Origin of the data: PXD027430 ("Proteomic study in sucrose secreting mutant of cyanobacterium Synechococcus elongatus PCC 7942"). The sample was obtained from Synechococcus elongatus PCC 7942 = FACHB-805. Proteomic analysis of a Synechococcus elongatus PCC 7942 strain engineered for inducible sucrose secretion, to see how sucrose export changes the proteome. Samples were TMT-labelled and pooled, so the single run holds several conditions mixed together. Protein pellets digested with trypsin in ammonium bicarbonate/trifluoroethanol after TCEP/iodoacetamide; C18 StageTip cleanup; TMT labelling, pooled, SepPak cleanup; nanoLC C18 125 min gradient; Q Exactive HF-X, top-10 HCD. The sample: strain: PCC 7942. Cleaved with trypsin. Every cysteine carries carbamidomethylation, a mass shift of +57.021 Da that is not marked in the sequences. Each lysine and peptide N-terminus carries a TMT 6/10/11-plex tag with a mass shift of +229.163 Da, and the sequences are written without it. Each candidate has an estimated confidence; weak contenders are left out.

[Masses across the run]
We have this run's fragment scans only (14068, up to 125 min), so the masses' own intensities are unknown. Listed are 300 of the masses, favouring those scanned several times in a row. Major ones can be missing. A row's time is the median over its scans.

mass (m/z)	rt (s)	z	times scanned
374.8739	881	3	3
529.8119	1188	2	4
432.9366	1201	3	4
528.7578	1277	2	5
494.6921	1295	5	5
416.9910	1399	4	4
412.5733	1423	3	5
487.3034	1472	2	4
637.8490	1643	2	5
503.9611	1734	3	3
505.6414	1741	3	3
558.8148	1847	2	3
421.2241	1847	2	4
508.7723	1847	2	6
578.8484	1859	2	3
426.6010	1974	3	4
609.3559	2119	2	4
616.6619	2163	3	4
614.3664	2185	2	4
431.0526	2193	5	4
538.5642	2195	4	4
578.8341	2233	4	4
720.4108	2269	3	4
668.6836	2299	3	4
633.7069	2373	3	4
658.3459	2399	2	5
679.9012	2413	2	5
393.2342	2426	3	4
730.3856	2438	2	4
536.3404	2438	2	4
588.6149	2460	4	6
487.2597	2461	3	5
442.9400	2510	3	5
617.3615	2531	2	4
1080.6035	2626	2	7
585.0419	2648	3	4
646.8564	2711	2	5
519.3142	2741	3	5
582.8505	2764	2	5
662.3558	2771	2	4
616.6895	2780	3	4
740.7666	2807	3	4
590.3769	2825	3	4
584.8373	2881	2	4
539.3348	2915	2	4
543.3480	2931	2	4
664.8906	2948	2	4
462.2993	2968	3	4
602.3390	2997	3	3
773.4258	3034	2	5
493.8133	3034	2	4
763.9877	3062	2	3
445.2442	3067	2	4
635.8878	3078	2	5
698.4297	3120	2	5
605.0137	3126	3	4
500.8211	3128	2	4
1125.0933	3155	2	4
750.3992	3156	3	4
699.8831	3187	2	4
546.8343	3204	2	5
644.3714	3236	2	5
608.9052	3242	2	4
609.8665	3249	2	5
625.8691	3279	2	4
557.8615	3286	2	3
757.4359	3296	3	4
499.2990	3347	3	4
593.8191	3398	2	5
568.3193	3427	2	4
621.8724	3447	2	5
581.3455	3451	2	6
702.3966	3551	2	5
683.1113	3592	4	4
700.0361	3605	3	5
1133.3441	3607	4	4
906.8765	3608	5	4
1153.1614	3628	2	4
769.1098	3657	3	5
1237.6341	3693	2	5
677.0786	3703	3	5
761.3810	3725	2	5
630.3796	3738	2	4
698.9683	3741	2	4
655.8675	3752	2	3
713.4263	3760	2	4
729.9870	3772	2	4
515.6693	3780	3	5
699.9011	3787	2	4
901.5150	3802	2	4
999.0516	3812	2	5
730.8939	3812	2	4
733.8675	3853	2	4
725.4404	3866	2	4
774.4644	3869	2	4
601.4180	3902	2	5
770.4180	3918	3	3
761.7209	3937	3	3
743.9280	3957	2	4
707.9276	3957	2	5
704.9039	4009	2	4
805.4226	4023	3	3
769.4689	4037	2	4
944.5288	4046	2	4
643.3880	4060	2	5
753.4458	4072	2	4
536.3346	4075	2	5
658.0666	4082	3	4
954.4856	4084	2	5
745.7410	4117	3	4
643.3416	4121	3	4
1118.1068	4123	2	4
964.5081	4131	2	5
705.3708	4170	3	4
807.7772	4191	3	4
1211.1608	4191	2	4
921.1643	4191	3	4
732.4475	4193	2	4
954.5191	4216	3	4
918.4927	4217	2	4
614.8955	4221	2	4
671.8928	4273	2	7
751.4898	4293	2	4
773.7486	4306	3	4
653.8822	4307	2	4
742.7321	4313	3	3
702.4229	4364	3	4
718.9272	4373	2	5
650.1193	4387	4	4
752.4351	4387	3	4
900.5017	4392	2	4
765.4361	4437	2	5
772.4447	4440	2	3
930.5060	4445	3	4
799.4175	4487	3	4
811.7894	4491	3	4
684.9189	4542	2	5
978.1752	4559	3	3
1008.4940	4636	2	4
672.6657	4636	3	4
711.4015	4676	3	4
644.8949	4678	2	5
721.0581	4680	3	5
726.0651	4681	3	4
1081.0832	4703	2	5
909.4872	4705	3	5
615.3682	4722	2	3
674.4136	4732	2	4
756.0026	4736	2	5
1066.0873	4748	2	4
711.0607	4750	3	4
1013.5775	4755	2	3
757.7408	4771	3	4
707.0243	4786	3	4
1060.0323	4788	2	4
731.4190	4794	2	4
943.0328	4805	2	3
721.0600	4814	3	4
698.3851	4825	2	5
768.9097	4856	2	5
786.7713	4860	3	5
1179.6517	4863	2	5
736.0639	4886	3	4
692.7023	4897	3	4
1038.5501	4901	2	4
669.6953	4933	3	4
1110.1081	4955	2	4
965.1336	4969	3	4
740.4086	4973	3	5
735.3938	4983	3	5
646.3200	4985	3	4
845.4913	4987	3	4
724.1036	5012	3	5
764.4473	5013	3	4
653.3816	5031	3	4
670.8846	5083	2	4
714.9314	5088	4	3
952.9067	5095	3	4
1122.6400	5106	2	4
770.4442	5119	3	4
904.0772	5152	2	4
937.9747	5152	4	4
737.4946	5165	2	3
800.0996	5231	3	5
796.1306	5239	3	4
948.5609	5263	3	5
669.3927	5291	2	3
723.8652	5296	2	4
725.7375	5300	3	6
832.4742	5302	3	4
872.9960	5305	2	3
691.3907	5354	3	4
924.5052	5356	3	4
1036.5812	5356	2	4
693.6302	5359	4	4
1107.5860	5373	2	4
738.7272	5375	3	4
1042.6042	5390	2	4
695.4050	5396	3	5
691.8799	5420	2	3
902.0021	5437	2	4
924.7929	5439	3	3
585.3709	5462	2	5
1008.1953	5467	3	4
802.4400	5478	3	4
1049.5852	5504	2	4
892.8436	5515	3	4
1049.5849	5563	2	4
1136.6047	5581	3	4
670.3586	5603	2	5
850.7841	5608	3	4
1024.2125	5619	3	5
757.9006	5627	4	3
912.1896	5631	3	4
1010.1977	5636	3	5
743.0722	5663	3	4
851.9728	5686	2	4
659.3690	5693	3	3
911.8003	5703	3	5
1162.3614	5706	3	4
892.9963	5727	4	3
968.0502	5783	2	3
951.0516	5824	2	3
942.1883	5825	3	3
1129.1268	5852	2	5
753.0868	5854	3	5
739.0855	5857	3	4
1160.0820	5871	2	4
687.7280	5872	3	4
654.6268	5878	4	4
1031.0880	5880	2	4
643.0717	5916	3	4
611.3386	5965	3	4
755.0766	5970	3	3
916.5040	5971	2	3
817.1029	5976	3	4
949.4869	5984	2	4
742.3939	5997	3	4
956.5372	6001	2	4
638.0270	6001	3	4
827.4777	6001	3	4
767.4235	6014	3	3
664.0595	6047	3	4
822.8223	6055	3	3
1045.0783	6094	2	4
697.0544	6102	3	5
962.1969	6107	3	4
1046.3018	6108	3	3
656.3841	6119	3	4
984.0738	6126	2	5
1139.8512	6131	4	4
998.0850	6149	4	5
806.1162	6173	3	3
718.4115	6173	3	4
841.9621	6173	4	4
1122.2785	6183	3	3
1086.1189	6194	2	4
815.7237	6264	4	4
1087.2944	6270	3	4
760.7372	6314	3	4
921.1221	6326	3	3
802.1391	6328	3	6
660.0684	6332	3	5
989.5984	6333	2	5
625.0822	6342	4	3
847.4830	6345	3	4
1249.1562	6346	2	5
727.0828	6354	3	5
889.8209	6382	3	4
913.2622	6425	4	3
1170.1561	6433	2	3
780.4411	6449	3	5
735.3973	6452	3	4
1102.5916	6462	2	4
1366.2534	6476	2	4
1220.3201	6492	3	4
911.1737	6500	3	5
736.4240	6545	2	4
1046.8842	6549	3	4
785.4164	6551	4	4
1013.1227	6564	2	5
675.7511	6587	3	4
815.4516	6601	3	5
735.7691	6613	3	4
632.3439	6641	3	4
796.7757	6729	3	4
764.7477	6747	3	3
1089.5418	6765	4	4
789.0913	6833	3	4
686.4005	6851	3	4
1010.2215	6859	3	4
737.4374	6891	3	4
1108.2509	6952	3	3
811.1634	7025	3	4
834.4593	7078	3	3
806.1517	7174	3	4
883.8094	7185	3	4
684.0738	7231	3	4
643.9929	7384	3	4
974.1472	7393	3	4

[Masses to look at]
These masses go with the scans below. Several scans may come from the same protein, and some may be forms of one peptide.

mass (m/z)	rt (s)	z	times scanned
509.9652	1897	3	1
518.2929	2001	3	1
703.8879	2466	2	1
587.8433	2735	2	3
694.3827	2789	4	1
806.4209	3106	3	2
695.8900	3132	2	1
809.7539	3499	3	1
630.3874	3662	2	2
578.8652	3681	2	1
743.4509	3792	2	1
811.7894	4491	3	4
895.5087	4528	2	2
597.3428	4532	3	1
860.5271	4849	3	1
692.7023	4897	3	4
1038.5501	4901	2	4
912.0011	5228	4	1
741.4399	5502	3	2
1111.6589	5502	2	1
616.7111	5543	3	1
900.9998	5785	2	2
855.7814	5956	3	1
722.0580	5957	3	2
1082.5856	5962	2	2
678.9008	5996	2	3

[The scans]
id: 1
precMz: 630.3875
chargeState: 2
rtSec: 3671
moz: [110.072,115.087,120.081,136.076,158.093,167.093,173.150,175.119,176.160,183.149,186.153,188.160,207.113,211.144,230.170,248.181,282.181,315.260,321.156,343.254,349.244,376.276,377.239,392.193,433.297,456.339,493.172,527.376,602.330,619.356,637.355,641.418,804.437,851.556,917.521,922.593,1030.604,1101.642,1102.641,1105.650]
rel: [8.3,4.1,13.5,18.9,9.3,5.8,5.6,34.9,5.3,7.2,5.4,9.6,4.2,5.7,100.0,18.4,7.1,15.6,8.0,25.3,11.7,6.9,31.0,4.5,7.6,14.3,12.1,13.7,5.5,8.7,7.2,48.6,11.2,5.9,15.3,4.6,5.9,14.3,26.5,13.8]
Assignments: 175.119 -> y1 +R, 619.356 -> y5, 804.437 -> y7 +AN, 917.521 -> y8 +I, 343.254 -> b1 +L, 456.339 -> b2 +I, 527.376 -> b3 +A, 641.418 -> b4 +N, 851.556 -> b6 +PL, 922.593 -> b7 +A, 158.093 -> y1-NH3, 321.156 -> y2-NH3, 392.193 -> y3-NH3, 602.330 -> y5-NH3, 315.260 -> a1, 183.149 -> internal PL-CO, 211.144 -> internal PL, 282.181 -> internal PLA, 136.076 -> imm(Y), 230.170 -> tag ion
Top hit: LIANPLAYR
Match confidence: 0.99
From: ATP phosphoribosyltransferase (hisG, Q31Q54)

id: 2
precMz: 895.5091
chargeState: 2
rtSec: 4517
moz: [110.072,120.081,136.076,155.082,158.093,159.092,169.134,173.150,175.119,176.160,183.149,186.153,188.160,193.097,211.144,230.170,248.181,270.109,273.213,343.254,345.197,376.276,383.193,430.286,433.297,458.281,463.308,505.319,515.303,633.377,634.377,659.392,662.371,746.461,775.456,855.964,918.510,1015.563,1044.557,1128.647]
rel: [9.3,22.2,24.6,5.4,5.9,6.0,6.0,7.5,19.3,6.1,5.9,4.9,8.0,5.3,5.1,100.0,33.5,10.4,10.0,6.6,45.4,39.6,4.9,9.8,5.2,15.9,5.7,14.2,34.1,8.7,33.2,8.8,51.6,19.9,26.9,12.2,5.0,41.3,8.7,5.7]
Assignments: 376.276 -> y1 +K, 505.319 -> y2 +E, 633.377 -> y3 +Q, 746.461 -> y4 +L, 918.510 -> y6 +GD, 1015.563 -> y7 +P, 1128.647 -> y8 +L, 345.197 -> b1 +D, 458.281 -> b2 +L, 515.303 -> b3 +G, 662.371 -> b4 +F, 775.456 -> b5 +L, 1044.557 -> b8 +PGD, 430.286 -> a2, 634.377 -> a4, 155.082 -> internal PG, 183.149 -> internal LP-CO, 211.144 -> internal LP, 270.109 -> internal PGD, 383.193 -> internal LPGD, 120.081 -> imm(F), 230.170 -> tag ion
Top hit: DLGFLPGDLQEK
Match confidence: 0.99
From: Glycerol-3-phosphate dehydrogenase [NAD(P)+] (gpsA, A0A0H3K3Z4)

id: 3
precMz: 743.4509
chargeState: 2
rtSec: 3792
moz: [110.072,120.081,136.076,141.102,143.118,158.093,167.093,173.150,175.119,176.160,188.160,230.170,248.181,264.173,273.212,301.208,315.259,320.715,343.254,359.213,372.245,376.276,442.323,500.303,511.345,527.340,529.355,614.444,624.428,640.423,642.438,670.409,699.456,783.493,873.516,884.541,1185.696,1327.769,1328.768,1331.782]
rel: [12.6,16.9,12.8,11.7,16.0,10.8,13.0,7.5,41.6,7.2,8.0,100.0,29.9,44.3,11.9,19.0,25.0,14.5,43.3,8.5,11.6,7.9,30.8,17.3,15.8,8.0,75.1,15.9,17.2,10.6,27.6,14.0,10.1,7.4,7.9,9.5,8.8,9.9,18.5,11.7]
Assignments: 175.119 -> y1 +R, 873.516 -> y8, 1185.696 -> y11 +AQL, 301.208 -> b1 +A, 372.245 -> b2 +A, 500.303 -> b3 +Q, 670.409 -> b5 +LG, 783.493 -> b6 +L, 884.541 -> b7 +T, 158.093 -> y1-NH3, 273.212 -> a1, 230.170 -> tag ion
Top hit: AAQLGLTLINSR
Match confidence: 0.99
From: Secretion protein HlyD (Synpcc7942_1399, Q31NE0)

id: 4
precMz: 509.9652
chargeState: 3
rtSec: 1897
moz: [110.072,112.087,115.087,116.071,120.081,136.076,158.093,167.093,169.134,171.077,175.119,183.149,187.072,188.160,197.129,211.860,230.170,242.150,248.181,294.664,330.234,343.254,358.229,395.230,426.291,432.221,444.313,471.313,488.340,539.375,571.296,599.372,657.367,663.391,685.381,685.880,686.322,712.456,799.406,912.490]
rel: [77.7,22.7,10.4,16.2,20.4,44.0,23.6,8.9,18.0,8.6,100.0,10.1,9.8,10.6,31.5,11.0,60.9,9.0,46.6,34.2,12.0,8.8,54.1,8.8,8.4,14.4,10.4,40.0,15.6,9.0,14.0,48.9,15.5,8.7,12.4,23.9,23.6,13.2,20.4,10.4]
Assignments: 175.119 -> y1 +R, 432.221 -> y3 +QE, 294.664 -> y4++ +R, 358.229 -> b1 +Q, 471.313 -> b2 +L, 599.372 -> b3 +Q, 712.456 -> b4 +I, 158.093 -> y1-NH3, 571.296 -> y4-NH3, 686.322 -> y5-NH3, 799.406 -> y6-NH3, 912.490 -> y7-NH3, 330.234 -> a1, 242.150 -> internal LQ, 112.087 -> imm(R-NH3), 230.170 -> tag ion
Top hit: QLQILDRQER
Match confidence: 0.99
From: ATP phosphoribosyltransferase (hisG, Q31Q54)

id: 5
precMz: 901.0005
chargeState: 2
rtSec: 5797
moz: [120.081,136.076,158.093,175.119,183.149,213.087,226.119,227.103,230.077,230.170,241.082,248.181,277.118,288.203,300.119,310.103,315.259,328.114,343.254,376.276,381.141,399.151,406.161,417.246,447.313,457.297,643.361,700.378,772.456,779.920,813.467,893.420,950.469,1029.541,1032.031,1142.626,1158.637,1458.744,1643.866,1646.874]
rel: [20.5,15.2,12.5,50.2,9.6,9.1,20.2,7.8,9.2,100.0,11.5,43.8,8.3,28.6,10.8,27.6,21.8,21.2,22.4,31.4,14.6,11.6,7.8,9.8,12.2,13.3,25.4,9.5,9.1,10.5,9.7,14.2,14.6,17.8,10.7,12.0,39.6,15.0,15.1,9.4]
Assignments: 175.119 -> y1 +R, 288.203 -> y2 +L, 417.246 -> y3 +E, 772.456 -> y6 +LIE, 1158.637 -> y10, 1458.744 -> y13 +NAD, 343.254 -> b1 +I, 457.297 -> b2 +N, 643.361 -> b4 +AD, 700.378 -> b5 +G, 813.467 -> b6 +I, 1029.541 -> b8 +SE, 1142.626 -> b9 +L, 158.093 -> y1-NH3, 315.259 -> a1, 230.170 -> tag ion
Top hit: INADGISELIEELR
Match confidence: 0.99
From: ATP phosphoribosyltransferase (hisG, Q31Q54)

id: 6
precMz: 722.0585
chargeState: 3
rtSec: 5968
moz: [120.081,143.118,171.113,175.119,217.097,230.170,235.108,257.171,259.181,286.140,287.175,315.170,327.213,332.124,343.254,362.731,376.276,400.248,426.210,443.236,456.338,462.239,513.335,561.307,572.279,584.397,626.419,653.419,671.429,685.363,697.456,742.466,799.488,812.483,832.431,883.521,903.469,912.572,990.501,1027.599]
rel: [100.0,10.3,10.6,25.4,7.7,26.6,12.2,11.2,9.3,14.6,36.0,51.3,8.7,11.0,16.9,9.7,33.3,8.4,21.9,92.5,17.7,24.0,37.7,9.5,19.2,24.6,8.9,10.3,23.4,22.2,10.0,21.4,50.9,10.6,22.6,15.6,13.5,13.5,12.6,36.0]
Assignments: 175.119 -> y1 +R, 443.236 -> y4 +PGN, 572.279 -> y5 +E, 685.363 -> y6 +L, 832.431 -> y7 +F, 903.469 -> y8 +A, 990.501 -> y9 +S, 343.254 -> b1 +L, 456.338 -> b2 +L, 584.397 -> b3 +Q, 671.429 -> b4 +S, 742.466 -> b5 +A, 799.488 -> b6 +G, 912.572 -> b7 +L, 1027.599 -> b8 +D, 426.210 -> y4-NH3, 653.419 -> b4-H2O, 143.118 -> internal GL-CO, 171.113 -> internal GL, 217.097 -> internal FS-H2O, 235.108 -> internal FS, 286.140 -> internal GLD, 120.081 -> imm(F), 230.170 -> tag ion
Top hit: LLQSAGLDFSAFLEPGNR
Match confidence: 0.99
From: ATP phosphoribosyltransferase (hisG, Q31Q54)

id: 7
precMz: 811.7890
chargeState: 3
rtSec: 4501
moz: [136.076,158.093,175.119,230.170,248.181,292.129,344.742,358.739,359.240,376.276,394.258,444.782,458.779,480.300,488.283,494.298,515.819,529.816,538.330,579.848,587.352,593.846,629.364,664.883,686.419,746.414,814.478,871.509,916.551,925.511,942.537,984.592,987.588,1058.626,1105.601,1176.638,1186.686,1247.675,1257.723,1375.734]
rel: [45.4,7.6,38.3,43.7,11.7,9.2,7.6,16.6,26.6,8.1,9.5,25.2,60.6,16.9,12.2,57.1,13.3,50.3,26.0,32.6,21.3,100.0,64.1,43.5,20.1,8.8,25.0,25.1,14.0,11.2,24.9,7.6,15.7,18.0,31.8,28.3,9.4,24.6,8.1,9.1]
Assignments: 175.119 -> y1 +R, 359.240 -> y3 +AL, 488.283 -> y4 +E, 587.352 -> y5 +V, 686.419 -> y6 +V, 814.478 -> y7 +Q, 942.537 -> y8 +Q, 1105.601 -> y9 +Y, 1176.638 -> y10 +A, 1247.675 -> y11 +A, 1375.734 -> y12 +Q, 358.739 -> b2++ +KE, 394.258 -> b3++ +A, 916.551 -> b4 +E, 458.779 -> b4++, 987.588 -> b5 +A, 494.298 -> b5++, 1058.626 -> b6 +A, 529.816 -> b6++, 1186.686 -> b7 +Q, 593.846 -> b7++, 1257.723 -> b8 +A, 629.364 -> b8++, 664.883 -> b9++ +A, 746.414 -> b10++ +Y, 158.093 -> y1-NH3, 925.511 -> y8-NH3, 292.129 -> internal YQ, 136.076 -> imm(Y), 230.170 -> tag ion
Top hit: KEAEAAQAAYQQVVEALR
Match confidence: 0.99
From: UPF0367 protein Synpcc7942_1638 (Synpcc7942_1638, Q31MQ1) (or a close relative)

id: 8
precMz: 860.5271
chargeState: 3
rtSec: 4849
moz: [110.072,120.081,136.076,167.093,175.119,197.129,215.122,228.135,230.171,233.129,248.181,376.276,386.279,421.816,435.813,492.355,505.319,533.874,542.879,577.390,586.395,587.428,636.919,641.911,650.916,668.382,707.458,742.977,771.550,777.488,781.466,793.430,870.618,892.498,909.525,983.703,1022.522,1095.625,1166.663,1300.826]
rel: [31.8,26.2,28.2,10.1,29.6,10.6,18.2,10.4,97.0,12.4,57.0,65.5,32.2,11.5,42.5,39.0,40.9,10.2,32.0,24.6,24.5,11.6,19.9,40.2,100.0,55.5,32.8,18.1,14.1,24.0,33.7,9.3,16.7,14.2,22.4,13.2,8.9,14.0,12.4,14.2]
Assignments: 376.276 -> y1 +K, 505.319 -> y2 +E, 668.382 -> y3 +Y, 781.466 -> y4 +L, 909.525 -> y5 +Q, 1095.625 -> y7 +SV, 1166.663 -> y8 +A, 587.428 -> b1 +K, 771.550 -> b3 +LA, 386.279 -> b3++, 870.618 -> b4 +V, 435.813 -> b4++, 983.703 -> b5 +L, 492.355 -> b5++, 542.879 -> b6++ +T, 586.395 -> b7++ +S, 1300.826 -> b8 +E, 650.916 -> b8++, 707.458 -> b9++ +I, 742.977 -> b10++ +A, 892.498 -> y5-NH3, 533.874 -> b6-H2O++, 577.390 -> b7-H2O++, 641.911 -> b8-H2O++, 777.488 -> b11-H2O++, 228.135 -> internal VQ, 136.076 -> imm(Y), 230.171 -> tag ion
Top hit: KLAVLTSEIASVQLYEK
Match confidence: 0.99
From: UPF0367 protein Synpcc7942_1638 (Synpcc7942_1638, Q31MQ1)

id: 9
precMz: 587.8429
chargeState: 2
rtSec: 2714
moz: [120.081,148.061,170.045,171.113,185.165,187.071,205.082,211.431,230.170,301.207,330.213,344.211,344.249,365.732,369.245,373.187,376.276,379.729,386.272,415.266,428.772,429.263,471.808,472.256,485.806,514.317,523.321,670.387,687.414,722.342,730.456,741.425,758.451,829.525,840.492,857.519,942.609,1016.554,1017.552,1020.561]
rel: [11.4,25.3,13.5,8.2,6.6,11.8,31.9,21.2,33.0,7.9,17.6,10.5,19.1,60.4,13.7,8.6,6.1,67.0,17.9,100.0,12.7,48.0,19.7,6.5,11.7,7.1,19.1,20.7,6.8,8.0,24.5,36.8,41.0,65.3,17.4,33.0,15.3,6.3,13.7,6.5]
Assignments: 148.061 -> y1 +E, 205.082 -> y2 +G, 386.272 -> b1 +R, 687.414 -> b4 +PGF, 344.211 -> b4++, 758.451 -> b5 +A, 379.729 -> b5++, 857.519 -> b6 +V, 429.263 -> b6++, 485.806 -> b7++ +I, 514.317 -> b8++ +G, 187.071 -> y2-H2O, 523.321 -> b3-NH3, 670.387 -> b4-NH3, 741.425 -> b5-NH3, 840.492 -> b6-NH3, 730.456 -> a5, 829.525 -> a6, 171.113 -> internal AV, 373.187 -> internal PGFA, 472.256 -> internal PGFAV, 120.081 -> imm(F), 230.170 -> tag ion
Top hit: RPGFAVIGE
Match confidence: 0.99
From: UPF0367 protein Synpcc7942_1638 (Synpcc7942_1638, Q31MQ1) (or a close relative)

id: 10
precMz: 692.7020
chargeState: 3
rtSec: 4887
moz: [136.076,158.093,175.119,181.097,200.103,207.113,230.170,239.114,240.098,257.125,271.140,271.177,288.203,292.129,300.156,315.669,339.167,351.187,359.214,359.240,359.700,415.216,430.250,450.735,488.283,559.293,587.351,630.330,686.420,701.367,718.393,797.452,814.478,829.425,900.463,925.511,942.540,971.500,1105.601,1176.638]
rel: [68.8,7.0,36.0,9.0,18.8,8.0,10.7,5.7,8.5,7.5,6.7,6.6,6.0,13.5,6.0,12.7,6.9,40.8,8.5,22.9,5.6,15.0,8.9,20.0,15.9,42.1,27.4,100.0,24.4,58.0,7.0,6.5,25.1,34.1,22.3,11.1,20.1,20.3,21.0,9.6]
Against scan 7, this peptide measures about 357.26 Da lighter. The peaks in common include that scan's y3, y4, y5, y6, y7, y8, y9 and y10. Shifted by that mass: that scan's b4 to 559.293 (b3 here), b5 to 630.330 (b4 here), b6 to 701.367 (b5 here), b7 to 829.425 (b6 here), b8 to 900.463 (b7 here).
Assignments: 175.119 -> y1 +R, 288.203 -> y2 +L, 359.240 -> y3 +A, 488.283 -> y4 +E, 587.351 -> y5 +V, 686.420 -> y6 +V, 814.478 -> y7 +Q, 942.540 -> y8 +Q, 1105.601 -> y9 +Y, 1176.638 -> y10 +A, 359.214 -> b1 +E, 430.250 -> b2 +A, 559.293 -> b3 +E, 630.330 -> b4 +A, 701.367 -> b5 +A, 829.425 -> b6 +Q, 900.463 -> b7 +A, 971.500 -> b8 +A, 158.093 -> y1-NH3, 271.177 -> y2-NH3, 797.452 -> y7-NH3, 925.511 -> y8-NH3, 200.103 -> internal AQ, 257.125 -> internal QQ, 271.140 -> internal AAQ, 292.129 -> internal YQ, 300.156 -> internal VEA, 136.076 -> imm(Y), 230.170 -> tag ion
Top hit: EAEAAQAAYQQVVEALR
Match confidence: 0.99
From: UPF0367 protein Synpcc7942_1638 (Synpcc7942_1638, Q31MQ1) (or a close relative)

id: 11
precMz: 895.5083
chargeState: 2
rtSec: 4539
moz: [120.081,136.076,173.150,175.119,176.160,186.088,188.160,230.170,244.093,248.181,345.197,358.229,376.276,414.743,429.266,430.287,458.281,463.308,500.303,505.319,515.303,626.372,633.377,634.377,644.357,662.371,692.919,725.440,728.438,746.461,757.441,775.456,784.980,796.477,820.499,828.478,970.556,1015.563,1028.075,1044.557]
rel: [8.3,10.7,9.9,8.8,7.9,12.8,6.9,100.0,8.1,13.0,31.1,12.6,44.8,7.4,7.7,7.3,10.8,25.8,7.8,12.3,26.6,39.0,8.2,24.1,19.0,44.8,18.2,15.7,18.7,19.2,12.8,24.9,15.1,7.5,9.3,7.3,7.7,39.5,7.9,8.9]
Same precursor as scan 2 and at about the same time. Recurring here: scan 2's b4, b5, b8, y1, y2, y3, y4 and y7.
Assignments: 376.276 -> y1 +K, 505.319 -> y2 +E, 633.377 -> y3 +Q, 746.461 -> y4 +L, 1015.563 -> y7 +PGD, 345.197 -> b1 +D, 458.281 -> b2 +L, 515.303 -> b3 +G, 662.371 -> b4 +F, 775.456 -> b5 +L, 1044.557 -> b8 +PGD, 644.357 -> b4-H2O, 757.441 -> b5-H2O, 430.287 -> a2, 634.377 -> a4, 120.081 -> imm(F), 230.170 -> tag ion
Top hit: DLGFLPGDLQEK
Match confidence: 0.99
From: Glycerol-3-phosphate dehydrogenase [NAD(P)+] (gpsA, A0A0H3K3Z4)

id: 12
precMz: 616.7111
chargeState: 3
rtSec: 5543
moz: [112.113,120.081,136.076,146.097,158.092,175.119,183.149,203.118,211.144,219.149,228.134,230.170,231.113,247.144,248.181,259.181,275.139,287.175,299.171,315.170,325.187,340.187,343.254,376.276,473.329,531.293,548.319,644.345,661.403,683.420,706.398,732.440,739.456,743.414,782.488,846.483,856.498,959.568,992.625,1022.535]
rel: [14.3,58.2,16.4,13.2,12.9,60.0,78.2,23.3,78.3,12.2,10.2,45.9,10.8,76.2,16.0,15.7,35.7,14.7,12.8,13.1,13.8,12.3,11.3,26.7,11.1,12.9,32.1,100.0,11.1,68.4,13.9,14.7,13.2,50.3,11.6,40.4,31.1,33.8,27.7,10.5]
Assignments: 175.119 -> y1 +R, 683.420 -> y6, 782.488 -> y7 +V, 992.625 -> y9 +PL, 343.254 -> b1 +I, 644.345 -> b4 +GED, 743.414 -> b5 +V, 856.498 -> b6 +L, 158.092 -> y1-NH3, 299.171 -> internal NLA, 325.187 -> internal PIN, 230.170 -> tag ion
Top hit: IGEDVLPLVPINLAR
Match confidence: 0.99
From: Secretion protein HlyD (Synpcc7942_1399, Q31NE0)

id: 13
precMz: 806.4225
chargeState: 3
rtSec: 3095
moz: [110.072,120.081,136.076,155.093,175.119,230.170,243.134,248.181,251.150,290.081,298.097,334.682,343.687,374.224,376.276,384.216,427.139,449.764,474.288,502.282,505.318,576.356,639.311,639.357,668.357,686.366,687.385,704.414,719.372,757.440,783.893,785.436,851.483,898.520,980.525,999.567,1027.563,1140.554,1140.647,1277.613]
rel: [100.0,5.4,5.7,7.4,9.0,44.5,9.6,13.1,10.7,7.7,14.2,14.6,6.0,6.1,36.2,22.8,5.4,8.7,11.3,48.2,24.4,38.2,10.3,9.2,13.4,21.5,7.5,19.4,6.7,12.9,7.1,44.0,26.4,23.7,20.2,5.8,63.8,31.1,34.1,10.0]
Assignments: 376.276 -> y1 +K, 505.318 -> y2 +E, 576.356 -> y3 +A, 704.414 -> y4 +Q, 851.483 -> y5 +F, 980.525 -> y6 +E, 1140.554 -> y7 +C, 1277.613 -> y8 +H, 639.311 -> y8++, 374.224 -> b2 +SG, 502.282 -> b3 +Q, 686.366 -> b5 +PS, 785.436 -> b6 +V, 898.520 -> b7 +L, 1027.563 -> b8 +E, 1140.647 -> b9 +L, 639.357 -> b10++ +H, 719.372 -> b11++ +C, 783.893 -> b12++ +E, 687.385 -> y4-NH3, 668.357 -> b5-H2O, 474.288 -> a3, 757.440 -> a6, 999.567 -> a8, 243.134 -> internal LE, 251.150 -> internal LH, 290.081 -> internal CE, 298.097 -> internal HC, 427.139 -> internal HCE, 110.072 -> imm(H), 120.081 -> imm(F), 230.170 -> tag ion
Top hit: SGQPSVLELHCEFQAEK
Match confidence: 0.99
From: UPF0367 protein Synpcc7942_1638 (Synpcc7942_1638, Q31MQ1) (or a close relative)

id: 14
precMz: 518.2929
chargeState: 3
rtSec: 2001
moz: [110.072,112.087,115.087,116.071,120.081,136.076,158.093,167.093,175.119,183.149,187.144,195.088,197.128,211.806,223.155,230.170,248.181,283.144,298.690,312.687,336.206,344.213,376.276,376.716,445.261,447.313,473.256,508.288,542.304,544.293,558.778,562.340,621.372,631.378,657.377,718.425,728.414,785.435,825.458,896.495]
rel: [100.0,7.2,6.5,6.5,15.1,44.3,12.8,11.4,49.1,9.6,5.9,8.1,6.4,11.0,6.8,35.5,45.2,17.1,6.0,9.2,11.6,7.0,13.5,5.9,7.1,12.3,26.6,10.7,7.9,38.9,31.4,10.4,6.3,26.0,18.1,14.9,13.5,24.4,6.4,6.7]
Assignments: 175.119 -> y1 +R, 631.378 -> y5, 825.458 -> y7 +GH, 896.495 -> y8 +A, 344.213 -> b1 +N, 473.256 -> b2 +E, 544.293 -> b3 +A, 657.377 -> b4 +I, 728.414 -> b5 +A, 785.435 -> b6 +G, 158.093 -> y1-NH3, 445.261 -> a2, 167.093 -> internal GH-CO, 195.088 -> internal GH, 110.072 -> imm(H), 112.087 -> imm(R-NH3), 230.170 -> tag ion
Top hit: NEAIAGHITLER
Match confidence: 0.99
From: Glycerol-3-phosphate dehydrogenase [NAD(P)+] (gpsA, A0A0H3K3Z4)

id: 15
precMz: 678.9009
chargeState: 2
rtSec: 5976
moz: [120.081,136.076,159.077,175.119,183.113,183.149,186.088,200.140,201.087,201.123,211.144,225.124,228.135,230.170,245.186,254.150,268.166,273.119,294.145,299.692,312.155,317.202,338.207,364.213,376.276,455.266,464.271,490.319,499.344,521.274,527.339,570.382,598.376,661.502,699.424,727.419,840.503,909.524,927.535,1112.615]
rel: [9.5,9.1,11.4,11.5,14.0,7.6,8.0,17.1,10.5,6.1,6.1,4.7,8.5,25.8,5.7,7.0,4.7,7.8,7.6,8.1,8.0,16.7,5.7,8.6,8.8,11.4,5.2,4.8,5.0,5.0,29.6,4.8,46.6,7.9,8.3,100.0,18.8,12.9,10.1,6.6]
Assignments: 245.186 -> y2 +LL, 317.202 -> b1 +S, 527.339 -> b3 +PL, 598.376 -> b4 +A, 727.419 -> b5 +E, 840.503 -> b6 +L, 927.535 -> b7 +S, 1112.615 -> b9 +AN, 909.524 -> b7-H2O, 499.344 -> a3, 570.382 -> a4, 699.424 -> a5, 159.077 -> internal SA, 183.113 -> internal LS-H2O, 183.149 -> internal PL-CO, 186.088 -> internal AN, 200.140 -> internal NL-CO, 201.087 -> internal AE, 201.123 -> internal LS, 211.144 -> internal PL, 228.135 -> internal NL, 273.119 -> internal SAN, 230.170 -> tag ion
Top hit: SPLAELSANLL
Match confidence: 0.99
From: Glycerol-3-phosphate dehydrogenase [NAD(P)+] (gpsA, A0A0H3K3Z4)

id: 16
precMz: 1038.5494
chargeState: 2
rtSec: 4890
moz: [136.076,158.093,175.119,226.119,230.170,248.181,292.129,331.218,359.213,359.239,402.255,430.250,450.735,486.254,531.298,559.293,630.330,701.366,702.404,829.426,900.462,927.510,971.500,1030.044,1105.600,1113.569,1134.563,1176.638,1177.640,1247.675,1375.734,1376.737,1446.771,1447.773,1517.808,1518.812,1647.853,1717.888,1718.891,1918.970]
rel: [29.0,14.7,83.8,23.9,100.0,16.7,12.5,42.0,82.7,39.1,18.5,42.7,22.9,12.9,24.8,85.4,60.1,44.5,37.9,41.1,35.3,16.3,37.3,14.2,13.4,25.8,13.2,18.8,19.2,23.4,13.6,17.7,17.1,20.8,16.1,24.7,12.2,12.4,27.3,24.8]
Same neutral mass as scan 10, at another charge and at about the same time. The peaks in common include scan 10's b5, b6, b7, b8, y1, y3, y9 and y10.
Assignments: 175.119 -> y1 +R, 359.239 -> y3 +AL, 1105.600 -> y9, 1176.638 -> y10 +A, 1247.675 -> y11 +A, 1375.734 -> y12 +Q, 1446.771 -> y13 +A, 1517.808 -> y14 +A, 359.213 -> b1 +E, 430.250 -> b2 +A, 559.293 -> b3 +E, 630.330 -> b4 +A, 701.366 -> b5 +A, 829.426 -> b6 +Q, 900.462 -> b7 +A, 971.500 -> b8 +A, 1134.563 -> b9 +Y, 158.093 -> y1-NH3, 331.218 -> a1, 402.255 -> a2, 531.298 -> a3, 1030.044 -> precursor-NH3++, 292.129 -> internal YQ, 136.076 -> imm(Y), 230.170 -> tag ion, 1177.640 -> y10 iso1, 1376.737 -> y12 iso1, 1447.773 -> y13 iso1, 1518.812 -> y14 iso1
Top hit: EAEAAQAAYQQVVEALR
Match confidence: 0.99
From: UPF0367 protein Synpcc7942_1638 (Synpcc7942_1638, Q31MQ1) (or a close relative)

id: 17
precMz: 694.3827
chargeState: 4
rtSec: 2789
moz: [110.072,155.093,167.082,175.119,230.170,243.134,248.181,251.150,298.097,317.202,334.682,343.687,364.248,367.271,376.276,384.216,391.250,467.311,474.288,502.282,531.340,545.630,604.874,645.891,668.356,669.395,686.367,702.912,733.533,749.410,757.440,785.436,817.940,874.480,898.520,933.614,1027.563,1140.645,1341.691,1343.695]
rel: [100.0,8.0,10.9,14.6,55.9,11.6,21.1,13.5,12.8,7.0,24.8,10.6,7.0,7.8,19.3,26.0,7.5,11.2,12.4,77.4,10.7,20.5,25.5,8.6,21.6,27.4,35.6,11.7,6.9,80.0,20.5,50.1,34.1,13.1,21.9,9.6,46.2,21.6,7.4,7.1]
Compared with scan 13, the neutral mass is about 357.26 Da heavier. The peaks in common include scan 13's b3, b5, b6, b7, b8, b9 and y1. Shifted by that mass, divided by the ion's charge: scan 13's y3 to 933.614 (y4 here), y8++ to 817.940 (y9++ here).
Assignments: 376.276 -> y1 +K, 733.533 -> y2 +K, 367.271 -> y2++, 933.614 -> y4 +AE, 467.311 -> y4++, 531.340 -> y5++ +Q, 604.874 -> y6++ +F, 669.395 -> y7++ +E, 749.410 -> y8++ +C, 817.940 -> y9++ +H, 545.630 -> y9+++, 874.480 -> y10++ +L, 317.202 -> b1 +S, 502.282 -> b3 +GQ, 686.367 -> b5 +PS, 785.436 -> b6 +V, 898.520 -> b7 +L, 1027.563 -> b8 +E, 1140.645 -> b9 +L, 668.356 -> b5-H2O, 474.288 -> a3, 757.440 -> a6, 243.134 -> internal LE, 251.150 -> internal LH, 298.097 -> internal HC, 110.072 -> imm(H), 230.170 -> tag ion
Top hit: SGQPSVLELHCEFQAEKK
Match confidence: 0.99
From: UPF0367 protein Synpcc7942_1638 (Synpcc7942_1638, Q31MQ1) (or a close relative)

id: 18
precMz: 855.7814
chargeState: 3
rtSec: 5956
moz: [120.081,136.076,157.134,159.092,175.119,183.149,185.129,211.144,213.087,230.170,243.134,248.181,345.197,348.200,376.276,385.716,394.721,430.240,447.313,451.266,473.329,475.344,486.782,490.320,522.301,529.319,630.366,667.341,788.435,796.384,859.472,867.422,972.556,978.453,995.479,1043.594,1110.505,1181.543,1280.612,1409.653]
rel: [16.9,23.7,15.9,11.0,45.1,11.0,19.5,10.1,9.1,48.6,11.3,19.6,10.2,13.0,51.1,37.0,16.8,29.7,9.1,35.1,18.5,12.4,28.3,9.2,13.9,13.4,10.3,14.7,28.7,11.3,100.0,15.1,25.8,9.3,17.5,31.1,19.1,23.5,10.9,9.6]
Assignments: 175.119 -> y1 +R, 451.266 -> y3 +YL, 667.341 -> y5 +TD, 796.384 -> y6 +E, 867.422 -> y7 +A, 995.479 -> y8 +Q, 1110.505 -> y9 +D, 1181.543 -> y10 +A, 1280.612 -> y11 +V, 1409.653 -> y12 +E, 345.197 -> b1 +D, 529.319 -> b3 +LA, 630.366 -> b4 +T, 788.435 -> b6 +TG, 859.472 -> b7 +A, 972.556 -> b8 +I, 1043.594 -> b9 +A, 978.453 -> y8-NH3, 157.134 -> internal LA-CO, 185.129 -> internal LA, 243.134 -> internal IE, 136.076 -> imm(Y), 230.170 -> tag ion
Top hit: DLATTGAIAIEVADQAETDYLR
Match confidence: 0.99
From: Secretion protein HlyD (Synpcc7942_1399, Q31NE0)

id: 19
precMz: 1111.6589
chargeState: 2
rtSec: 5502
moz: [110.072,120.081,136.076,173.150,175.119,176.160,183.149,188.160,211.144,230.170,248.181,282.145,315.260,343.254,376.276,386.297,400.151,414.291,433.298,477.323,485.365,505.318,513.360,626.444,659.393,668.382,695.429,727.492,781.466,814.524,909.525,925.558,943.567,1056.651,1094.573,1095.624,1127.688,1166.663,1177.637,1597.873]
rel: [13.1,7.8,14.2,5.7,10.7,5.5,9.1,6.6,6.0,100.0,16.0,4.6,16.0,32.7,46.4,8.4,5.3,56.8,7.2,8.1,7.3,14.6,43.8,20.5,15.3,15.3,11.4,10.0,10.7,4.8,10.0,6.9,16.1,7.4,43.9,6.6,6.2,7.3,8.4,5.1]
Relative to scan 8, this peptide measures about 357.26 Da lighter. Shared peaks include scan 8's y1, y2, y3, y4, y5, y7 and y8. Moved by the same mass: scan 8's b3 to 414.291 (b2 here), b4 to 513.360 (b3 here), b5 to 626.444 (b4 here), b8 to 943.567 (b7 here).
Assignments: 376.276 -> y1 +K, 505.318 -> y2 +E, 668.382 -> y3 +Y, 781.466 -> y4 +L, 909.525 -> y5 +Q, 1095.624 -> y7 +SV, 1166.663 -> y8 +A, 343.254 -> b1 +L, 414.291 -> b2 +A, 513.360 -> b3 +V, 626.444 -> b4 +L, 727.492 -> b5 +T, 814.524 -> b6 +S, 943.567 -> b7 +E, 1056.651 -> b8 +I, 1127.688 -> b9 +A, 925.558 -> b7-H2O, 315.260 -> a1, 386.297 -> a2, 485.365 -> a3, 136.076 -> imm(Y), 230.170 -> tag ion
Top hit: LAVLTSEIASVQLYEK
Match confidence: 0.99
From: UPF0367 protein Synpcc7942_1638 (Synpcc7942_1638, Q31MQ1)

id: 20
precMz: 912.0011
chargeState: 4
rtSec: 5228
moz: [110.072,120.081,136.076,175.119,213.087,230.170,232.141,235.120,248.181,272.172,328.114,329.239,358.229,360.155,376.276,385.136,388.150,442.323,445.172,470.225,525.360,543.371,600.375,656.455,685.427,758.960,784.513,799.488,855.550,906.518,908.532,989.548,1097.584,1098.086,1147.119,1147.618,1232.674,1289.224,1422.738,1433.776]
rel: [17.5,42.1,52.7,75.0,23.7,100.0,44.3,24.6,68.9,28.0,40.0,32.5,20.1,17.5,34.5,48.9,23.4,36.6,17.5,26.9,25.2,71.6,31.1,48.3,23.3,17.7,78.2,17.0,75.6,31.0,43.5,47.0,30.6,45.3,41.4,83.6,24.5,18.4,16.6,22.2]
Assignments: 175.119 -> y1 +R, 908.532 -> y8, 1433.776 -> y13, 989.548 -> y17++, 1097.584 -> y19++ +TD, 1147.119 -> y20++ +V, 329.239 -> b1 +V, 442.323 -> b2 +I, 543.371 -> b3 +T, 656.455 -> b4 +L, 784.513 -> b5 +Q, 855.550 -> b6 +A, 1422.738 -> y26-NH3++, 525.360 -> b3-H2O, 213.087 -> internal PD, 328.114 -> internal PDD, 385.136 -> internal PDDG, 120.081 -> imm(F), 230.170 -> tag ion, 1098.086 -> y19++ iso1, 1147.618 -> y20++ iso1
Top hit: VITLQAPDDGIVTDFQIRPGEEIPANQPLLR
Match confidence: 0.90
From: Secretion protein HlyD (Synpcc7942_1399, Q31NE0)

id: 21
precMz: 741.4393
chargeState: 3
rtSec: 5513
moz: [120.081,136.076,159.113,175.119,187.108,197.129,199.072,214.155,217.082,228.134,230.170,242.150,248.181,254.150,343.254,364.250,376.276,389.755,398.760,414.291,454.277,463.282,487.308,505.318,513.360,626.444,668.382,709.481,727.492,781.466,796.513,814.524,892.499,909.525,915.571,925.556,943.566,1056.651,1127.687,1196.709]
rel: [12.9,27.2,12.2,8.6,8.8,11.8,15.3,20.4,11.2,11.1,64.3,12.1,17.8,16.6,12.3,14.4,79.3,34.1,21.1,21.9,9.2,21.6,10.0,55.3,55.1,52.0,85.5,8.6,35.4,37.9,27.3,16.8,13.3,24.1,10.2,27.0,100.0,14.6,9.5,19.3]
The same neutral mass as scan 19, in a different charge state and at about the same time. The peaks in common include scan 19's b7, b8, b9, y1, y2, y3, y4 and y5.
Assignments: 376.276 -> y1 +K, 505.318 -> y2 +E, 668.382 -> y3 +Y, 781.466 -> y4 +L, 909.525 -> y5 +Q, 343.254 -> b1 +L, 414.291 -> b2 +A, 513.360 -> b3 +V, 626.444 -> b4 +L, 727.492 -> b5 +T, 814.524 -> b6 +S, 943.566 -> b7 +E, 1056.651 -> b8 +I, 1127.687 -> b9 +A, 487.308 -> y2-H2O, 892.499 -> y5-NH3, 709.481 -> b5-H2O, 796.513 -> b6-H2O, 925.556 -> b7-H2O, 1196.709 -> b10-H2O, 915.571 -> a7, 159.113 -> internal SV-CO, 187.108 -> internal SV, 199.072 -> internal SE-H2O, 214.155 -> internal QL-CO, 217.082 -> internal SE, 228.134 -> internal VQ, 242.150 -> internal QL, 136.076 -> imm(Y), 230.170 -> tag ion
Top hit: LAVLTSEIASVQLYEK
Match confidence: 0.99
From: UPF0367 protein Synpcc7942_1638 (Synpcc7942_1638, Q31MQ1)

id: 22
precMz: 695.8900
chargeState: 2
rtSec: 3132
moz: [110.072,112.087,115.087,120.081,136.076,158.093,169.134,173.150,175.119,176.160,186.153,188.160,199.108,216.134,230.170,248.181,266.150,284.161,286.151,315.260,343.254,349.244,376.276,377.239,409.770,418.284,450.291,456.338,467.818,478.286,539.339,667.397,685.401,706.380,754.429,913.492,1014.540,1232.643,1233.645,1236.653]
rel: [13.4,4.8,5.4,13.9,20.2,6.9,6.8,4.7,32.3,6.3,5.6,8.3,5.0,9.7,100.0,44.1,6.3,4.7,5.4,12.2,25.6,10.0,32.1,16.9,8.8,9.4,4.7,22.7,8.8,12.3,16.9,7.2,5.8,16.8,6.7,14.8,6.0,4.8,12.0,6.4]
Assignments: 175.119 -> y1 +R, 685.401 -> y6, 913.492 -> y8 +PM, 1014.540 -> y9 +T, 377.239 -> b1 +F, 478.286 -> b2 +T, 706.380 -> b4 +PM, 158.093 -> y1-NH3, 286.151 -> y2-NH3, 349.244 -> a1, 450.291 -> a2, 266.150 -> internal PVS-H2O, 284.161 -> internal PVS, 112.087 -> imm(R-NH3), 120.081 -> imm(F), 230.170 -> tag ion
Top hit: FTPMPVSVQR
Match confidence: 0.90
From: UPF0367 protein Synpcc7942_1638 (Synpcc7942_1638, Q31MQ1) (or a close relative)

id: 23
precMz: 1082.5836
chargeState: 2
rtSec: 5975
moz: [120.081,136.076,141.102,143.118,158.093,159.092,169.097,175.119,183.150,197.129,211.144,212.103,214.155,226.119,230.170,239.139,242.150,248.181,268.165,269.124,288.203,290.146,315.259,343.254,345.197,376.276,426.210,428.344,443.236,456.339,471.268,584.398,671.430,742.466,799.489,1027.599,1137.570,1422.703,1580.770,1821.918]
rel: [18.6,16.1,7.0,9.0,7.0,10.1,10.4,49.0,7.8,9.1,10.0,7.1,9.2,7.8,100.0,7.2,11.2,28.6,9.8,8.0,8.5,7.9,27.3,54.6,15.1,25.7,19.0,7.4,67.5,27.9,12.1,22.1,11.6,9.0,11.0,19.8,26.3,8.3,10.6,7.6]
The same neutral mass as scan 6, at another charge and at about the same time. Recurring here: scan 6's b2, b3, b4, b5, b6, b8, y1 and y4.
Assignments: 175.119 -> y1 +R, 443.236 -> y4 +PGN, 1137.570 -> y10, 1422.703 -> y13 +GLD, 1580.770 -> y15 +SA, 1821.918 -> y17 +LQ, 343.254 -> b1 +L, 456.339 -> b2 +L, 584.398 -> b3 +Q, 671.430 -> b4 +S, 742.466 -> b5 +A, 799.489 -> b6 +G, 1027.599 -> b8 +LD, 158.093 -> y1-NH3, 426.210 -> y4-NH3, 315.259 -> a1, 428.344 -> a2, 214.155 -> internal LQ-CO, 242.150 -> internal LQ, 269.124 -> internal PGN, 120.081 -> imm(F), 230.170 -> tag ion
Top hit: LLQSAGLDFSAFLEPGNR
Match confidence: 0.99
From: ATP phosphoribosyltransferase (hisG, Q31Q54)

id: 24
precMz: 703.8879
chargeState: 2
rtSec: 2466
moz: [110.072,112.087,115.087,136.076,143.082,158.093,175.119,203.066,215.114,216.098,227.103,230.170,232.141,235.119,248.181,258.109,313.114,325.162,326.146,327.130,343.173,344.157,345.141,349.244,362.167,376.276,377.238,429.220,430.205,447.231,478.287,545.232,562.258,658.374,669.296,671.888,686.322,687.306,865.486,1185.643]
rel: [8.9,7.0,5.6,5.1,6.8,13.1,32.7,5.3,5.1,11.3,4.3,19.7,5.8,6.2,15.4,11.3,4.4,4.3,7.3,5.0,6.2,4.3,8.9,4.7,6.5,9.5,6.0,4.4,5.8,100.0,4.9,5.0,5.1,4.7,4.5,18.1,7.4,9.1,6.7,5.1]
Compared with scan 22, the neutral mass is about 16.00 Da heavier. Shared peaks include that scan's b1, b2 and y1.
Assignments: 175.119 -> y1 +R, 377.238 -> b1 +F, 478.287 -> b2 +T, 158.093 -> y1-NH3, 865.486 -> y8-CH4SO, 658.374 -> b4-CH4SO, 349.244 -> a1, 671.888 -> precursor-CH4SO++, 112.087 -> imm(R-NH3), 230.170 -> tag ion
Top hit: FTPM[Oxidation]PVSVQR
Match confidence: 0.90
From: UPF0367 protein Synpcc7942_1638 (Synpcc7942_1638, Q31MQ1) (or a close relative)

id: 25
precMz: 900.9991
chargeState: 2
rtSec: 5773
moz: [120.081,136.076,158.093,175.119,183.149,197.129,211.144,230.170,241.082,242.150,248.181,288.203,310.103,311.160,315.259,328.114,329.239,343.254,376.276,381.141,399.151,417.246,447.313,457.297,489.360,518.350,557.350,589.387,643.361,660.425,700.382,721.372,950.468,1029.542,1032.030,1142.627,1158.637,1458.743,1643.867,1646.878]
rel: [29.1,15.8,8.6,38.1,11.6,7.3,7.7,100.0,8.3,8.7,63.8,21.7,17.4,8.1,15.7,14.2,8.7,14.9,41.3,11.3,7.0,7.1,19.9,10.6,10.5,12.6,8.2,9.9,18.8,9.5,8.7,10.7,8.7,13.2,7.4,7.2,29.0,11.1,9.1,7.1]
Same precursor as scan 5 and at about the same time. Shared peaks include scan 5's b5, b8, b9, y1, y2, y3, y10 and y13.
Assignments: 175.119 -> y1 +R, 288.203 -> y2 +L, 417.246 -> y3 +E, 1158.637 -> y10, 1458.743 -> y13 +NAD, 343.254 -> b1 +I, 457.297 -> b2 +N, 643.361 -> b4 +AD, 700.382 -> b5 +G, 1029.542 -> b8 +ISE, 1142.627 -> b9 +L, 158.093 -> y1-NH3, 315.259 -> a1, 230.170 -> tag ion
Top hit: INADGISELIEELR
Match confidence: 0.99
From: ATP phosphoribosyltransferase (hisG, Q31Q54)

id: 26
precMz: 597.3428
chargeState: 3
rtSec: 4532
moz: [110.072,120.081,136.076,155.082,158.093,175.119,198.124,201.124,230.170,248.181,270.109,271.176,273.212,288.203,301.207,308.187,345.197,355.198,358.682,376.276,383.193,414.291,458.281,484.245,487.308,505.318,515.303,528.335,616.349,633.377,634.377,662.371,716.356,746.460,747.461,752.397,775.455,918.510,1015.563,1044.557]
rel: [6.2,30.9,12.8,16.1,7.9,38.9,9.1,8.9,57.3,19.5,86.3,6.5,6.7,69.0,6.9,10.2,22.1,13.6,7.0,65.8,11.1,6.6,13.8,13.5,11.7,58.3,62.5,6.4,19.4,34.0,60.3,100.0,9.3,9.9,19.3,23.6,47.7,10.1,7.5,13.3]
The same neutral mass as scan 2, in a different charge state and at about the same time. Recurring here: scan 2's b5, b8, y1, y2, y3, y4, y6 and y7.
Assignments: 376.276 -> y1 +K, 505.318 -> y2 +E, 633.377 -> y3 +Q, 746.460 -> y4 +L, 918.510 -> y6 +GD, 1015.563 -> y7 +P, 345.197 -> b1 +D, 458.281 -> b2 +L, 515.303 -> b3 +G, 662.371 -> b4 +F, 775.455 -> b5 +L, 1044.557 -> b8 +PGD, 616.349 -> y3-NH3, 308.187 -> y3-H2O++, 487.308 -> a3, 634.377 -> a4, 747.461 -> a5, 155.082 -> internal PG, 270.109 -> internal PGD, 383.193 -> internal LPGD, 120.081 -> imm(F), 230.170 -> tag ion
Top hit: DLGFLPGDLQEK
Match confidence: 0.99
From: Glycerol-3-phosphate dehydrogenase [NAD(P)+] (gpsA, A0A0H3K3Z4)

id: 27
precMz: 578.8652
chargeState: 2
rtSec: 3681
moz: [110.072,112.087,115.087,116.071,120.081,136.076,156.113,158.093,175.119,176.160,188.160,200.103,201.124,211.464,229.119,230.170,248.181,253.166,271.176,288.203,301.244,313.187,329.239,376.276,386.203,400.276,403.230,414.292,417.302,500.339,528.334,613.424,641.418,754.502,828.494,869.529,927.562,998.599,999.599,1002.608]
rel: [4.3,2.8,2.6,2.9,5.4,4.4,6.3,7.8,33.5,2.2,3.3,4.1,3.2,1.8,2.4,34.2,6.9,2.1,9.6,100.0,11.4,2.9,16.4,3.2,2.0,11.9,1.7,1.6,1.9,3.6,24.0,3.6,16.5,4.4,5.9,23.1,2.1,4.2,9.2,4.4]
Assignments: 175.119 -> y1 +R, 288.203 -> y2 +L, 403.230 -> y3 +D, 828.494 -> y7, 329.239 -> b1 +V, 400.276 -> b2 +A, 528.334 -> b3 +Q, 641.418 -> b4 +L, 754.502 -> b5 +I, 869.529 -> b6 +D, 158.093 -> y1-NH3, 271.176 -> y2-NH3, 386.203 -> y3-NH3, 301.244 -> a1, 500.339 -> a3, 613.424 -> a4, 200.103 -> internal AQ, 201.124 -> internal ID-CO, 229.119 -> internal ID, 313.187 -> internal AQL, 112.087 -> imm(R-NH3), 230.170 -> tag ion
Top hit: VAQLIDLR
Match confidence: 0.99
From: ATP phosphoribosyltransferase (hisG, Q31Q54)

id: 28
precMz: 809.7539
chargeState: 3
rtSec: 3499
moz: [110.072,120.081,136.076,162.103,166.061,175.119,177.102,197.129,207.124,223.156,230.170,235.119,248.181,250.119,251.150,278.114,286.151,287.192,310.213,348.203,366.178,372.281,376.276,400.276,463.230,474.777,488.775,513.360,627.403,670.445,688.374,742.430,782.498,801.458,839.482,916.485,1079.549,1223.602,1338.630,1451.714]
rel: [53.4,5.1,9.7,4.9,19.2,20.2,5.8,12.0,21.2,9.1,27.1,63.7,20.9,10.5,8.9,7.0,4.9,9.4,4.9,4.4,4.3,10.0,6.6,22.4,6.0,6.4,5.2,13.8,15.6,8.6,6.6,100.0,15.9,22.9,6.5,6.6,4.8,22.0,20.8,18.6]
Assignments: 175.119 -> y1 +R, 688.374 -> y6, 801.458 -> y7 +I, 916.485 -> y8 +D, 1079.549 -> y9 +Y, 1223.602 -> y11 +GS, 1338.630 -> y12 +D, 1451.714 -> y13 +L, 287.192 -> b1 +G, 400.276 -> b2 +L, 513.360 -> b3 +I, 627.403 -> b4 +N, 742.430 -> b5 +D, 839.482 -> b6 +P, 488.775 -> b7++ +H, 286.151 -> y2-NH3, 372.281 -> a2, 207.124 -> internal PH-CO, 223.156 -> internal HL-CO, 235.119 -> internal PH, 251.150 -> internal HL, 348.203 -> internal PHL, 366.178 -> internal HLD, 463.230 -> internal DPHL, 110.072 -> imm(H), 136.076 -> imm(Y), 230.170 -> tag ion
Top hit: GLINDPHLDGSYDINTGIQR
Match confidence: 0.99
From: Phospho-2-dehydro-3-deoxyheptonate aldolase (SEB0024, Q935X2)

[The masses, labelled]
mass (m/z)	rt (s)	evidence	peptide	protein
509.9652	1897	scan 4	QLQILDRQER	hisG
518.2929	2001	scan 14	NEAIAGHITLER	gpsA
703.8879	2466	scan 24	FTPM[Oxidation]PVSVQR	Synpcc7942_1638 (or a close relative)
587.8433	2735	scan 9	RPGFAVIGE	Synpcc7942_1638 (or a close relative)
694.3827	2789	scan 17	SGQPSVLELHCEFQAEKK	Synpcc7942_1638 (or a close relative)
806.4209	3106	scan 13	SGQPSVLELHCEFQAEK	Synpcc7942_1638 (or a close relative)
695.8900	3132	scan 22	FTPMPVSVQR	Synpcc7942_1638 (or a close relative)
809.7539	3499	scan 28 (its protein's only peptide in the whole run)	GLINDPHLDGSYDINTGIQR	Phospho-2-dehydro-3-deoxyheptonate aldolase (Q935X2) (rests on one peptide)
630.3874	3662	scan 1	LIANPLAYR	hisG
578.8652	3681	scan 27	VAQLIDLR	hisG
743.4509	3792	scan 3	AAQLGLTLINSR	Secretion protein HlyD (Q31NE0)
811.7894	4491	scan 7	KEAEAAQAAYQQVVEALR	Synpcc7942_1638 (or a close relative)
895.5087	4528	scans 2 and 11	DLGFLPGDLQEK	gpsA
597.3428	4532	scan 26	DLGFLPGDLQEK	gpsA
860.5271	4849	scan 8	KLAVLTSEIASVQLYEK	Synpcc7942_1638
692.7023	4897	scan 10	EAEAAQAAYQQVVEALR	Synpcc7942_1638 (or a close relative)
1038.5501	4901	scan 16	EAEAAQAAYQQVVEALR	Synpcc7942_1638 (or a close relative)
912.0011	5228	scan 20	VITLQAPDDGIVTDFQIRPGEEIPANQPLLR	Secretion protein HlyD (Q31NE0)
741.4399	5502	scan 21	LAVLTSEIASVQLYEK	Synpcc7942_1638
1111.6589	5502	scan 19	LAVLTSEIASVQLYEK	Synpcc7942_1638
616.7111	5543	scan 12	IGEDVLPLVPINLAR	Secretion protein HlyD (Q31NE0)
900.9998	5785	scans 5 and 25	INADGISELIEELR	hisG
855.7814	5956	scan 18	DLATTGAIAIEVADQAETDYLR	Secretion protein HlyD (Q31NE0)
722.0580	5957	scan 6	LLQSAGLDFSAFLEPGNR	hisG
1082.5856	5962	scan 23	LLQSAGLDFSAFLEPGNR	hisG
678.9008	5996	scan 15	SPLAELSANLL	gpsA

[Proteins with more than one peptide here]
- Scans 1, 4, 5, 6, 23, 25 and 27: 5 peptides of ATP phosphoribosyltransferase (hisG, Q31Q54). These scans cover residues 18-45, 82-89 and 185-207 of its 218 residues.
- Scans 2, 11, 14, 15 and 26: 3 peptides of Glycerol-3-phosphate dehydrogenase [NAD(P)+] (gpsA, A0A0H3K3Z4). These scans cover residues 618-629, 745-756 and 760-770 of its 770 residues.
- Scans 3, 12, 18 and 20: 4 peptides of Secretion protein HlyD (Synpcc7942_1399, Q31NE0). These scans cover residues 35-65, 152-173, 194-205 and 338-352 of its 384 residues.
- Scans 7, 8, 9, 10, 13, 16, 17, 19, 21, 22 and 24: 8 peptides of UPF0367 protein Synpcc7942_1638 (Synpcc7942_1638, Q31MQ1). These scans cover residues 10-71 and 80-88 of its 88 residues. 6 of the peptides could also come from a close relative.